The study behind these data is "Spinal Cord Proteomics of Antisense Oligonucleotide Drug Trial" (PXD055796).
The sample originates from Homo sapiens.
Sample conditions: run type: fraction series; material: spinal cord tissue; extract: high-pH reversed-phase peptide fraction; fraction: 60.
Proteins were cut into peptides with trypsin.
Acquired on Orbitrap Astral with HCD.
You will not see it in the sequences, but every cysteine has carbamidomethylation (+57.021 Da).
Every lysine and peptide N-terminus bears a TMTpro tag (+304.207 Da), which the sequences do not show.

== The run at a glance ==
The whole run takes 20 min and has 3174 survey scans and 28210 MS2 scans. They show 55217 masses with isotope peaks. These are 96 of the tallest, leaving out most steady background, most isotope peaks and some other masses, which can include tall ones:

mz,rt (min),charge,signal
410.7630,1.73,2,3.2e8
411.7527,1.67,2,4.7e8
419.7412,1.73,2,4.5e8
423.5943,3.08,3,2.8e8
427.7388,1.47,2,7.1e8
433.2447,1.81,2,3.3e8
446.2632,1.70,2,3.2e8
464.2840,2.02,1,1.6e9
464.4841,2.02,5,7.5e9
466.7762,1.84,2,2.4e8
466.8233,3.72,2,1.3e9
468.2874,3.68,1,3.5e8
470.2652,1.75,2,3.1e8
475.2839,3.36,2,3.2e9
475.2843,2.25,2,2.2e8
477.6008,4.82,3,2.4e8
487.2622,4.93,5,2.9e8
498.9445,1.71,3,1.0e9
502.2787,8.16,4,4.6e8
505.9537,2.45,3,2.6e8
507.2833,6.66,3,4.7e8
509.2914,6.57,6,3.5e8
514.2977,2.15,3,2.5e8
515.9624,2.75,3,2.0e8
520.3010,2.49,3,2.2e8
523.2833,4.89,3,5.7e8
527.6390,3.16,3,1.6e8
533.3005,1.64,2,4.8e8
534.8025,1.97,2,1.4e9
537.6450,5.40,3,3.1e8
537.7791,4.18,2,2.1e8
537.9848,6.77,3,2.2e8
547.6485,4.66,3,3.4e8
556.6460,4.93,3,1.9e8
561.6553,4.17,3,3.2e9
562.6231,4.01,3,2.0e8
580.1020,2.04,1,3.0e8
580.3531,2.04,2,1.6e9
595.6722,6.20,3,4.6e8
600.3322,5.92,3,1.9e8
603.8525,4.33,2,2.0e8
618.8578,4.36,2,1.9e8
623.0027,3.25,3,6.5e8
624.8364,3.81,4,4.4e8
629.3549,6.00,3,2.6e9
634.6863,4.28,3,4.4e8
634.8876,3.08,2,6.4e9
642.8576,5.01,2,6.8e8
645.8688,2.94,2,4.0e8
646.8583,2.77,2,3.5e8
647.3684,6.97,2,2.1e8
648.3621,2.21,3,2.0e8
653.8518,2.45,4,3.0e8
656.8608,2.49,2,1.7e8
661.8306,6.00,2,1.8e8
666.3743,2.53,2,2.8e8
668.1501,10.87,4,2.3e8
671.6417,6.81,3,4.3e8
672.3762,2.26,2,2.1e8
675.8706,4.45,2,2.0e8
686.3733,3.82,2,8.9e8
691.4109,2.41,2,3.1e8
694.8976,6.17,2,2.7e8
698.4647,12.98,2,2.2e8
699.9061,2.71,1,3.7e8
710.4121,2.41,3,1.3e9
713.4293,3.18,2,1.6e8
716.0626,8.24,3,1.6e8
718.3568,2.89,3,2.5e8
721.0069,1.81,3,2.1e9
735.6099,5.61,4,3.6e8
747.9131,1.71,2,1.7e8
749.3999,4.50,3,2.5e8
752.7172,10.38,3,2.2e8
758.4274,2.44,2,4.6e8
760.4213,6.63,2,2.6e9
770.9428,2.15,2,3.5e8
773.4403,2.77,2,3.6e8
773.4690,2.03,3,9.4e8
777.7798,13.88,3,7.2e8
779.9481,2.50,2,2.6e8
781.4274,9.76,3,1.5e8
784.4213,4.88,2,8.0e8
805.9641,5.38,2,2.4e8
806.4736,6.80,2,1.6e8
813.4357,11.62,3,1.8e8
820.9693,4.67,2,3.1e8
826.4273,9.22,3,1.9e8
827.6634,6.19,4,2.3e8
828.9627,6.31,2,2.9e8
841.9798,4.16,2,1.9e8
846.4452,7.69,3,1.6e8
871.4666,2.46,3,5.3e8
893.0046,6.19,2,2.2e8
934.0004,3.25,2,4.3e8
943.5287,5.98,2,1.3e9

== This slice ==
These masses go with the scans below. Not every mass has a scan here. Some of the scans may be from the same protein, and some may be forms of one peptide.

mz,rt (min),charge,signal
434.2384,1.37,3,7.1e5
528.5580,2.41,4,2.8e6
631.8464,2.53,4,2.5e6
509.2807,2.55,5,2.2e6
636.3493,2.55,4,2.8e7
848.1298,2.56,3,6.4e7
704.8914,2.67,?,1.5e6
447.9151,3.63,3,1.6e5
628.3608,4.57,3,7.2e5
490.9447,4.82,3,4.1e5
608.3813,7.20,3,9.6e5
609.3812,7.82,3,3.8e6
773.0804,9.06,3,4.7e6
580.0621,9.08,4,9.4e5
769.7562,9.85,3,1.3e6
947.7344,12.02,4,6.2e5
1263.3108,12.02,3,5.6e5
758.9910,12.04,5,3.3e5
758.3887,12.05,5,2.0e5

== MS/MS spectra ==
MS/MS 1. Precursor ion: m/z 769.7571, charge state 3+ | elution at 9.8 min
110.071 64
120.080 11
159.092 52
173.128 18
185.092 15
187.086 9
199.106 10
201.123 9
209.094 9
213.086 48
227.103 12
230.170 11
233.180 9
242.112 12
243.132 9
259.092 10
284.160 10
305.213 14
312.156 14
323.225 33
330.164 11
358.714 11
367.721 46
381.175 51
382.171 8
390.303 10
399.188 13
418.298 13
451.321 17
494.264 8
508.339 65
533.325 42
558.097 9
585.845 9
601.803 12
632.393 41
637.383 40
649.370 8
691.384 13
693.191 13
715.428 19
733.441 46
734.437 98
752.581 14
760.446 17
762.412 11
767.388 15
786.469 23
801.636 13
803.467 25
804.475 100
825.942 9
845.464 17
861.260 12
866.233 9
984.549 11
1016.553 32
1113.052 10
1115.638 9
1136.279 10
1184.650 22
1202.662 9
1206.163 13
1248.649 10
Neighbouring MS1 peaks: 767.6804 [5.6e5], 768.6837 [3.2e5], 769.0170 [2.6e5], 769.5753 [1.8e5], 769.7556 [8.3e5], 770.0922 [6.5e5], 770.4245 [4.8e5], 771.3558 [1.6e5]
ID: IDVTAPDVSIEEPEGK
Estimated confidence: almost certain, 99%
Other contenders: -
Marked peaks: 804.475 [b5] | 734.437 [y4] | 508.339 [y2] | 213.086 [int. PD] | 733.441 [b4] | 367.721 [y4++] | 533.325 [b2] | 632.393 [b3] | 637.383 [y3] | 1016.553 [b7] | 786.469 [b5-H2O] | 1184.650 [b9-H2O] | 715.428 [b4-H2O] | 173.128 [int. VT-CO] | 451.321 [y1] | 845.464 [y5-H2O] | 185.092 [int. PD-CO] | 312.156 [int. PDV] | 305.213 [tag ion] | 399.188 [int. PDVS] | 418.298 [b1] | 227.103 [int. EP] | 358.714 [y4-H2O++] | 330.164 [int. SIE] | 390.303 [a1] | 259.092 [int. EE] | 199.106 [int. EP-CO] | 209.094 [int. EP-H2O] | 243.132 [int. IE] | 1202.662 [b9] | 201.123 [int. VT]

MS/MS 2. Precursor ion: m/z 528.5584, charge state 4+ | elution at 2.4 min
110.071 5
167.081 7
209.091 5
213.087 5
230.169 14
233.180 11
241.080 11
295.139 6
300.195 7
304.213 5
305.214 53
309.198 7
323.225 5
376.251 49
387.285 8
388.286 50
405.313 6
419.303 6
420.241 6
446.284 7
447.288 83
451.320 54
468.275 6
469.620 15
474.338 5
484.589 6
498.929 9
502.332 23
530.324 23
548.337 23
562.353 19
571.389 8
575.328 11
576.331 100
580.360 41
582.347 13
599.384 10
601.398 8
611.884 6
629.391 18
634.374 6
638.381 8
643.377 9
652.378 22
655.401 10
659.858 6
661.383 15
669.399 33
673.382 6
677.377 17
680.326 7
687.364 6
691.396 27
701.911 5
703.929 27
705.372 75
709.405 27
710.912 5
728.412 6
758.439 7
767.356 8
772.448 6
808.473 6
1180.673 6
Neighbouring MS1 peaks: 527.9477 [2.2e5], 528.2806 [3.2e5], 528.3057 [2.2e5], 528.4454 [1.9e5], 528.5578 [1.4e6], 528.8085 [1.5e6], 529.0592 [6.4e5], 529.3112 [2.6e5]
ID: AAEEPS[Dehydrated]KVEEK
Estimated confidence: more likely than not, 75%
Other contenders: AAEEPSKVE[Dehydrated]EK, less likely, 10%
The peaks do not settle the modification site.
Marked peaks for the first candidate: 576.331 [b3] | 447.288 [b2] | 705.372 [b4] | 451.320 [y1] | 305.214 [tag ion] | 376.251 [b1] | 580.360 [y2] | 709.405 [y3] | 691.396 [y3-H2O] | 703.929 [y7++] | 502.332 [int. S[Dehydrated]K] | 548.337 [a3] | 652.378 [b7++] | 562.353 [y2-H2O] | 677.377 [a4] | 469.620 [y7+++] | 599.384 [int. PS[Dehydrated]K] | 655.401 [y6++] | 643.377 [b7-H2O++] | 601.398 [int. S[Dehydrated]KV] | 167.081 [int. PS[Dehydrated]] | 808.473 [y4] | 687.364 [b4-H2O] | 611.884 [y5-H2O++] | 474.338 [int. S[Dehydrated]K-CO] | 701.911 [b8++]

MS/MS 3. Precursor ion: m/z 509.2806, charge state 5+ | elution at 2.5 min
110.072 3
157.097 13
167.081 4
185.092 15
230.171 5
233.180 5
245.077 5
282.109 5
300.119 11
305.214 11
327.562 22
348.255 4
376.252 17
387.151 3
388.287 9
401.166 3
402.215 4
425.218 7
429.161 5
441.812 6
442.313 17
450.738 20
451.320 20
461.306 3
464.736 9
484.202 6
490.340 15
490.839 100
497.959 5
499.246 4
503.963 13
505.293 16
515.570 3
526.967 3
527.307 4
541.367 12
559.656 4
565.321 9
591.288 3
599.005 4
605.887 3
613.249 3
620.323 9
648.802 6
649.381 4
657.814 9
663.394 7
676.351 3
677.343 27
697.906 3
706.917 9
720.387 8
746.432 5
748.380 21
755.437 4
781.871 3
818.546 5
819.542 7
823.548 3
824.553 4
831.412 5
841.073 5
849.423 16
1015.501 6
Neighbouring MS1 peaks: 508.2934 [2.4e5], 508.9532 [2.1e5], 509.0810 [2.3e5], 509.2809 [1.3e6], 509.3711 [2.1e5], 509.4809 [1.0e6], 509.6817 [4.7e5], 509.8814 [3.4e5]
ID: AEDGATPSPSN[Deamidated]ETPKK
Estimated confidence: almost certain, 98%
Other contenders: -
Marked peaks: 490.839 [y3++] | 677.343 [b4] | 327.562 [y3+++] | 748.380 [b5] | 451.320 [y1] | 442.313 [y2++] | 376.252 [b1] | 505.293 [b2] | 849.423 [b6] | 185.092 [int. PS] | 157.097 [int. PS-CO] | 503.963 [y8+++] | 541.367 [y4++] | 305.214 [tag ion] | 300.119 [int. PSN[Deamidated]] | 565.321 [y10+++] | 620.323 [b3] | 706.917 [y7++] | 720.387 [a5] | 663.394 [y6++] | 484.202 [int. PSPSN[Deamidated]] | 1015.501 [b8-H2O] | 245.077 [int. ED] | 746.432 [y8-H2O++] | 282.109 [int. PSN[Deamidated]-H2O] | 429.161 [int. PSN[Deamidated]E] | 831.412 [b6-H2O] | 755.437 [y8++] | 348.255 [a1] | 167.081 [int. PS-H2O] | 599.005 [y11+++] | 387.151 [int. SPSN[Deamidated]] | 613.249 [int. PSPSN[Deamidated]E] | 605.887 [y5++] | 697.906 [y7-H2O++]

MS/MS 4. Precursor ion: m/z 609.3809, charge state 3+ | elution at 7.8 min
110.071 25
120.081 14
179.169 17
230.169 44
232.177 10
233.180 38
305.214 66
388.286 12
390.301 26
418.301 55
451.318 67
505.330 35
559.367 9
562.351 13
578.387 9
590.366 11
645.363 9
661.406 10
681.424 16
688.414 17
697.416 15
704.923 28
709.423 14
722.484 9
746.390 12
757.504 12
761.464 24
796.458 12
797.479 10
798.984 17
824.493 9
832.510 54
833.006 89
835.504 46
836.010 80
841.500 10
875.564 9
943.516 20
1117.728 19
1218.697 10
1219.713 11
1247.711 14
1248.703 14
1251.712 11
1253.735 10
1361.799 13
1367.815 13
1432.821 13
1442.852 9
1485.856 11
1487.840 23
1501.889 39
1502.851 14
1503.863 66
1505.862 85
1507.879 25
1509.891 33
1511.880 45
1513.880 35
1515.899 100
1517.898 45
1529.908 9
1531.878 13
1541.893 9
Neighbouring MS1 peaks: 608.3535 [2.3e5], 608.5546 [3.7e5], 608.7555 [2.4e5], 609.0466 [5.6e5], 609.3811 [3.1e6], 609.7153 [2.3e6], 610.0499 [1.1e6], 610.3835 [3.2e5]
ID: LSGFSFKK
Estimated confidence: almost certain, 99%
Other contenders: -
Marked peaks: 451.318 [y1] | 305.214 [tag ion] | 418.301 [b1] | 505.330 [b2] | 704.923 [y7++] | 390.301 [a1] | 943.516 [b6] | 1117.728 [y4] | 688.414 [b7++] | 681.424 [a4] | 709.423 [b4] | 120.081 [imm(F)] | 562.351 [b3] | 796.458 [b5] | 661.406 [y6++] | 559.367 [y4++]

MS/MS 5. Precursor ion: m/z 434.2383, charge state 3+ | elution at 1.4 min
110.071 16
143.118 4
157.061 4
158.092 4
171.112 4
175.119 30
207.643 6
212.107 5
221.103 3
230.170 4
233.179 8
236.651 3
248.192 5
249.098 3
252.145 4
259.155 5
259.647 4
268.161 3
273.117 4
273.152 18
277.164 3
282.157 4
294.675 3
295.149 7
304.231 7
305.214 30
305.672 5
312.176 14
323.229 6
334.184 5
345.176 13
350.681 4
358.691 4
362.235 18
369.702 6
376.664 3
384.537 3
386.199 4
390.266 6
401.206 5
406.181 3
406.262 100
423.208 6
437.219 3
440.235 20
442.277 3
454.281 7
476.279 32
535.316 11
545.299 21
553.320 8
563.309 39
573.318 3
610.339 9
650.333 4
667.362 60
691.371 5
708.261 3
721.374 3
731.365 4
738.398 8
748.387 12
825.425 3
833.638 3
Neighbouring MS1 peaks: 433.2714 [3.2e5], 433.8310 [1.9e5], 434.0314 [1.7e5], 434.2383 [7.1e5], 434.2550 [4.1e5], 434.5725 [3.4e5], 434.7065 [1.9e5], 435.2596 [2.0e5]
ID: GNSAGGLQHR
Estimated confidence: almost certain, 99%
Other contenders: -
Marked peaks: 667.362 [y6] | 563.309 [b3] | 476.279 [b2] | 175.119 [y1] | 305.214 [tag ion] | 545.299 [b3-H2O] | 440.235 [y3] | 362.235 [b1] | 110.071 [imm(H)] | 312.176 [y2] | 748.387 [b6] | 535.316 [a3] | 610.339 [y5] | 738.398 [y7] | 553.320 [y4] | 295.149 [y2-NH3] | 423.208 [y3-NH3] | 369.702 [y7++] | 334.184 [y6++] | 212.107 [y3-NH3++] | 691.371 [b5] | 305.672 [y5++] | 158.092 [y1-NH3] | 171.112 [int. GL] | 650.333 [y6-NH3] | 143.118 [int. GL-CO] | 731.365 [b6-NH3] | 273.117 [int. NSA] | 277.164 [y4++] | 825.425 [y8] | 721.374 [y7-NH3]

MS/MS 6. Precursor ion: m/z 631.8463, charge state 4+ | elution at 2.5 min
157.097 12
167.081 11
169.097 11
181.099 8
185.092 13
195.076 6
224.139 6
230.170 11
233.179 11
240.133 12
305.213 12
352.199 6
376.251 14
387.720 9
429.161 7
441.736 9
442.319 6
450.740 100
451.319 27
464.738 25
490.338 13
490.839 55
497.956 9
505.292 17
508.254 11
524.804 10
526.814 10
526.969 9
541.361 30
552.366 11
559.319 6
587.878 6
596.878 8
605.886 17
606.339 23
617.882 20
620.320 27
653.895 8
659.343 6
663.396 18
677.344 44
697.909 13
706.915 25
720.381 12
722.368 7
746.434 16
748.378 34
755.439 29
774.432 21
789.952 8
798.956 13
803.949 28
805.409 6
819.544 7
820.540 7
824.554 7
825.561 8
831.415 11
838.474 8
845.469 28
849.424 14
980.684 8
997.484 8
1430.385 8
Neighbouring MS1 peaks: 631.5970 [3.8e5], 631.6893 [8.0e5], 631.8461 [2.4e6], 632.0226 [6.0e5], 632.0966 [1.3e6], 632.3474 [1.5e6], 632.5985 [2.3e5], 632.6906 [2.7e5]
Relative to scan 3, the neutral mass is about 18.01 Da lighter. The peaks in common include scan 3's b4, b5, b6, y1, y2++, y3++, y4++ and y5++. Shifted by that mass, divided by the ion's charge: that scan's y7++ to 697.909, y8++ to 746.434, y8+++ to 497.956, y10+++ to 559.319.
ID: AEDGATPSPSN[Ammonia-loss]ETPKK
Estimated confidence: more likely than not, 70%
Other contenders: -
Marked peaks: 490.839 [y3++] | 677.344 [b4] | 748.378 [b5] | 541.361 [y4++] | 620.320 [b3] | 451.319 [y1] | 505.292 [b2] | 605.886 [y5++] | 746.434 [y8++] | 376.251 [b1] | 849.424 [b6] | 697.909 [y7++] | 720.381 [a5] | 305.213 [tag ion] | 831.415 [b6-H2O] | 526.969 [y9+++] | 497.956 [y8+++] | 789.952 [y9++] | 596.878 [y5-H2O++] | 980.684 [y3] | 838.474 [y10++] | 442.319 [y2++] | 559.319 [y10+++]

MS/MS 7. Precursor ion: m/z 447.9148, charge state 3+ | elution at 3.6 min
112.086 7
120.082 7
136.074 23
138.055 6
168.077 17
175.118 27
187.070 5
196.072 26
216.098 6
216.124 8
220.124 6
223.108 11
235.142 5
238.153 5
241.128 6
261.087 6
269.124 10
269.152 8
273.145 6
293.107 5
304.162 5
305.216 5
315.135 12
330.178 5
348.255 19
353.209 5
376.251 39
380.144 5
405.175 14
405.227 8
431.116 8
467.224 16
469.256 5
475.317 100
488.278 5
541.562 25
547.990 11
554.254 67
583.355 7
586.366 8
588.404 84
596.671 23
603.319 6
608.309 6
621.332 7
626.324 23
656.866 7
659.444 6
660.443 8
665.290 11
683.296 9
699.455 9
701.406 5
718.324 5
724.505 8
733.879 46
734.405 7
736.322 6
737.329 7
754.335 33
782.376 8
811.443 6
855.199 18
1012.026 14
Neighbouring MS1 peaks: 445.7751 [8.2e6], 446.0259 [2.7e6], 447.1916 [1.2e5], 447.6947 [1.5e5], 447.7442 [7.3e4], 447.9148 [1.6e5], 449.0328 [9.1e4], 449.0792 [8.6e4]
ID: AVLAESYER
Estimated confidence: almost certain, 99%
Other contenders: -
Marked peaks: 475.317 [b2] | 588.404 [b3] | 554.254 [y4] | 376.251 [b1] | 754.335 [y6] | 175.118 [y1] | 136.074 [imm(Y)] | 348.255 [a1] | 467.224 [y3] | 665.290 [y5-H2O] | 683.296 [y5] | 112.086 [imm(R-NH3)] | 659.444 [b4] | 736.322 [y6-H2O] | 305.216 [tag ion] | 304.162 [y2] | 380.144 [int. ESY]

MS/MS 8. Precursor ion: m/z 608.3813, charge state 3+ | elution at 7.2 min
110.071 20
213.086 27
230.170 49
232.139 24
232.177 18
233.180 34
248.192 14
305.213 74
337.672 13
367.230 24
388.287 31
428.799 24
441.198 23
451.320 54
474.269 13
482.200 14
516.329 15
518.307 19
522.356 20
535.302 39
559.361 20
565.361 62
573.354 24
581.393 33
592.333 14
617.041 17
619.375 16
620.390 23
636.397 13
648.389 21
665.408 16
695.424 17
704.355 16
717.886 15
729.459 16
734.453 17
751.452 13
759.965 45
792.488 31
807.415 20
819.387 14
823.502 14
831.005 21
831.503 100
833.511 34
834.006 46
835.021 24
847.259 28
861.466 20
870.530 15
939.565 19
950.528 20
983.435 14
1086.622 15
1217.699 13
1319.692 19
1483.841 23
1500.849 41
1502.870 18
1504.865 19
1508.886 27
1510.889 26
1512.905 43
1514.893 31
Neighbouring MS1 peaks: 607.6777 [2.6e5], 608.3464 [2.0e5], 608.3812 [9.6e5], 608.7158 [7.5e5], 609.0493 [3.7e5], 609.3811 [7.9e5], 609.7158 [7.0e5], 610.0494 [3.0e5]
ID: KFFNLNK
Estimated confidence: almost certain, 99%
Other contenders: -
Marked peaks: 305.213 [tag ion] | 565.361 [y2] | 451.320 [y1] | 535.302 [y6-NH3++] | 792.488 [y4] | 573.354 [b4++] | 939.565 [y5] | 1086.622 [y6] | 516.329 [b3++]

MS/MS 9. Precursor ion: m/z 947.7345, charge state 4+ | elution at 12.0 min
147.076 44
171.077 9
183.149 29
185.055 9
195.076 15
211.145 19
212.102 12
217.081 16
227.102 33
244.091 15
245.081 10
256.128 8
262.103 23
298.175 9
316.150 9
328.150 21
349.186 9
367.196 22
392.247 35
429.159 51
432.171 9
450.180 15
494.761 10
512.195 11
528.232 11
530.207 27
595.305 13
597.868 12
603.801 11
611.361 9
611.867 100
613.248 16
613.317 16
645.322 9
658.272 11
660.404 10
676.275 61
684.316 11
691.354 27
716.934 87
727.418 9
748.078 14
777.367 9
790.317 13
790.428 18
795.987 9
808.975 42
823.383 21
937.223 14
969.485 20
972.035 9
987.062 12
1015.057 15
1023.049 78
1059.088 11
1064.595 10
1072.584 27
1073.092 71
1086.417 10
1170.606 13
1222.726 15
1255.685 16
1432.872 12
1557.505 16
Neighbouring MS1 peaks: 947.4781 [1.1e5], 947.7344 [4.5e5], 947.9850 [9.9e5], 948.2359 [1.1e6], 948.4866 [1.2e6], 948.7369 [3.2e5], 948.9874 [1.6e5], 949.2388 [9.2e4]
ID: SPSDVKPLPSPDTDVPLSSVEIENPETSDQ
Estimated confidence: highly likely, 90%
Other contenders: -
Marked peaks: 611.867 [b6++] | 716.934 [b8++] | 1023.049 [b14++] | 676.275 [y6] | 429.159 [int. PDTD] | 147.076 [y1] | 808.975 [b10++] | 392.247 [b1] | 227.102 [int. PE] | 183.149 [int. PL-CO] | 530.207 [int. PETSD] | 1072.584 [b15++] | 691.354 [b4] | 262.103 [y2] | 328.150 [int. PET] | 211.145 [int. PL] | 790.428 [b5] | 217.081 [int. DT] | 613.317 [int. PLSSVE] | 1255.685 [b19-H2O++] | 613.248 [int. PSPDTD] | 1222.726 [b6] | 450.180 [y4] | 244.091 [y2-H2O] | 790.317 [y7] | 212.102 [int. NP] | 1432.872 [b8] | 528.232 [int. PDTDV] | 658.272 [y6-H2O] | 298.175 [int. LPS] | 432.171 [y4-H2O] | 316.150 [int. TDV]

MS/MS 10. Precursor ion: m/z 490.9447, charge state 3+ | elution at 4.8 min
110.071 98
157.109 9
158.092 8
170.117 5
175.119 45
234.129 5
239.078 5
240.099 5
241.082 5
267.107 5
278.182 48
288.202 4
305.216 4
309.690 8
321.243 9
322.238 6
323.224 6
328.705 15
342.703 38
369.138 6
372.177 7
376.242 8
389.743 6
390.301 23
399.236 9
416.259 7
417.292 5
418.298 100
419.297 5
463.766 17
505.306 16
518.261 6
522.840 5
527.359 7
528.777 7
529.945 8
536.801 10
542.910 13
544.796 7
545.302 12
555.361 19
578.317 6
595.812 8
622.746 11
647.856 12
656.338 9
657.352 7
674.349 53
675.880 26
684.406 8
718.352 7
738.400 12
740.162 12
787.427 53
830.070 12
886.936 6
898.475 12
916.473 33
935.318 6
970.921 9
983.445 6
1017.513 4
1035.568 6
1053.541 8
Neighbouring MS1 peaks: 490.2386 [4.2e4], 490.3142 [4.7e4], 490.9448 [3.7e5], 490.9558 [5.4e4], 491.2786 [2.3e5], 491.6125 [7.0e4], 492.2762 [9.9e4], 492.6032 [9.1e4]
ID: LHELEEQLR
Estimated confidence: almost certain, 99%
Other contenders: -
Marked peaks: 418.298 [b1] | 110.071 [imm(H)] | 787.427 [y6] | 674.349 [y5] | 278.182 [b2++] | 175.119 [y1] | 342.703 [b3++] | 916.473 [y7] | 390.301 [a1] | 555.361 [b2] | 463.766 [b5++] | 545.302 [y4] | 898.475 [y7-H2O] | 656.338 [y5-H2O] | 399.236 [y3-NH3] | 157.109 [y1-H2O] | 684.406 [b3] | 1053.541 [y8] | 158.092 [y1-NH3] | 372.177 [int. ELE] | 416.259 [y3] | 527.359 [a2] | 518.261 [y8-H2O++] | 267.107 [int. HE] | 305.216 [tag ion] | 288.202 [y2]

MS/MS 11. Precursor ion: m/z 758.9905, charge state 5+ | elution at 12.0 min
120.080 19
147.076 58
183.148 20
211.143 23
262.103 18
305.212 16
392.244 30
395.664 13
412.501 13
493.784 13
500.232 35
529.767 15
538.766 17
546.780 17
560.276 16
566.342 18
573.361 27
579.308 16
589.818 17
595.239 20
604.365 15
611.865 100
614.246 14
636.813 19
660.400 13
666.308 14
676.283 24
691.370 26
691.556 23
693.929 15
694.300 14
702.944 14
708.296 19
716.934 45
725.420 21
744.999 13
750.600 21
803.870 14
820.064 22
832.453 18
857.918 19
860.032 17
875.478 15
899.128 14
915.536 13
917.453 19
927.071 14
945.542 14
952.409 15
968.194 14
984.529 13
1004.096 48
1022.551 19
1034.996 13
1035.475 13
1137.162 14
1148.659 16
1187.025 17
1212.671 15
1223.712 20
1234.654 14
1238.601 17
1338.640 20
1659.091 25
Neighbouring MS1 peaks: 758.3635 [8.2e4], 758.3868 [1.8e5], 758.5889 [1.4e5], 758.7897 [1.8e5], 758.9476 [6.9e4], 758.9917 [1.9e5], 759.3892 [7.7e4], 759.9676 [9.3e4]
ID: SPSDVKPLPSPDTDVPLSSVEIENPETSDQ at M+3
Estimated confidence: highly likely, 90%
Other contenders: -
Marked peaks: 611.865 [b6++] | 147.076 [y1] | 716.934 [b8++] | 392.244 [b1] | 691.370 [b4] | 676.283 [y6] | 262.103 [y2] | 305.212 [tag ion] | 1212.671 [b18-NH3++] | 660.400 [b7++]

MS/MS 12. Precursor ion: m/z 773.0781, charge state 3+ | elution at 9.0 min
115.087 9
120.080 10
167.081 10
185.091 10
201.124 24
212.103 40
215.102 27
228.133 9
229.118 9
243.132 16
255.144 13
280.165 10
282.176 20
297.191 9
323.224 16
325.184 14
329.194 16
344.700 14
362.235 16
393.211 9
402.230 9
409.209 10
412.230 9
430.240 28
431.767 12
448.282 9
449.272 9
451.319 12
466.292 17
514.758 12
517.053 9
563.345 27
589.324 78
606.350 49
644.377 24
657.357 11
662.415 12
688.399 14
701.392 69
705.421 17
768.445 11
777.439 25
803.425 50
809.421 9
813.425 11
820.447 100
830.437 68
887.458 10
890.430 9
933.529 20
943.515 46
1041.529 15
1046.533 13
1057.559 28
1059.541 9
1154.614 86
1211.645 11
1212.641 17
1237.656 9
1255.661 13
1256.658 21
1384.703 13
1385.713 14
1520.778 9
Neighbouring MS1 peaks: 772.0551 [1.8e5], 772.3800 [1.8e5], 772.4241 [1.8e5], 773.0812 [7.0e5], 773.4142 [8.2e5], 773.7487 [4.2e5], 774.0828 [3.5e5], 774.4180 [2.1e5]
ID: GSR[Deamidated]VDIETPNLEGTLTGPR
Estimated confidence: highly likely, 90%
Other contenders: -
Marked peaks: 820.447 [b5] | 1154.614 [y11] | 589.324 [b3-NH3] | 701.392 [y7] | 830.437 [y8] | 803.425 [b5-NH3] | 606.350 [b3] | 943.515 [y9] | 212.103 [int. PN] | 430.240 [y4] | 1057.559 [y10] | 215.102 [int. VD] | 644.377 [y6] | 201.124 [int. DI-CO] | 933.529 [b6] | 705.421 [b4] | 243.132 [int. IE] | 362.235 [b1] | 329.194 [y3] | 688.399 [b4-NH3] | 325.184 [int. PNL] | 1385.713 [y13 iso1] | 344.700 [b4-NH3++] | 1384.703 [y13] | 255.144 [y2-NH3] | 1255.661 [y12] | 412.230 [y4-H2O] | 228.133 [int. NL] | 1237.656 [y12-H2O] | 449.272 [b2] | 229.118 [int. DI]

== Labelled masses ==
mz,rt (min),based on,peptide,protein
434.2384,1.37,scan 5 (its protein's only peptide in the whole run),GNSAGGLQHR,PTPRD (rests on one peptide)
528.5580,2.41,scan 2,AAEEPS[Dehydrated]KVEEK (site uncertain),MARCKS
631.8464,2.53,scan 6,AEDGATPSPSN[Ammonia-loss]ETPKK (uncertain),"MARCKS, if the peptide is right"
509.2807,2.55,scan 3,AEDGATPSPSN[Deamidated]ETPKK,MARCKS
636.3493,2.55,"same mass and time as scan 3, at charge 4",AEDGATPSPSN[Deamidated]ETPKK,MARCKS
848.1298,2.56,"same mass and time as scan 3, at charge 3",AEDGATPSPSN[Deamidated]ETPKK,MARCKS
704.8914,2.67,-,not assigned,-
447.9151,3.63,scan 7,AVLAESYER,ACO1
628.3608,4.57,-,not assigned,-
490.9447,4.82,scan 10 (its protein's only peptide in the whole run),LHELEEQLR,CCDC120 (rests on one peptide)
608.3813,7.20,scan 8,KFFNLNK,ACO1
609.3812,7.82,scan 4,LSGFSFKK,MARCKS
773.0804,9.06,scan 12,GSR[Deamidated]VDIETPNLEGTLTGPR,AHNAK
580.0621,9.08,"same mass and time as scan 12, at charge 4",GSR[Deamidated]VDIETPNLEGTLTGPR,AHNAK
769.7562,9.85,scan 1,IDVTAPDVSIEEPEGK,AHNAK
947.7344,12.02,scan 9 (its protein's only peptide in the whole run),SPSDVKPLPSPDTDVPLSSVEIENPETSDQ,GYPA (rests on one peptide)
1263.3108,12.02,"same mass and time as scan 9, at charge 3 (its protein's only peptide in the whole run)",SPSDVKPLPSPDTDVPLSSVEIENPETSDQ,GYPA (rests on one peptide)
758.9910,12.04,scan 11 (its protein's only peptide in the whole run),SPSDVKPLPSPDTDVPLSSVEIENPETSDQ at M+3,GYPA (rests on one peptide)
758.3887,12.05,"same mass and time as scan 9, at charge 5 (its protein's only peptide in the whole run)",SPSDVKPLPSPDTDVPLSSVEIENPETSDQ,GYPA (rests on one peptide)

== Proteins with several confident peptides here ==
- Scans 1 and 12: 2 peptides of Neuroblast differentiation-associated protein AHNAK (AHNAK, Q09666). These scans cover residues 538-556 and 785-800 of its 5890 residues.
- Scans 2, 3 and 4: 3 peptides of Myristoylated alanine-rich C-kinase substrate (MARCKS, P29966). These scans cover residues 138-153, 166-173 and 257-267 of its 332 residues. Scan 6 may belong here too.
- Scans 7 and 8: 2 peptides of Cytoplasmic aconitate hydratase (ACO1, P21399). These scans cover residues 20-26 and 794-802 of its 889 residues.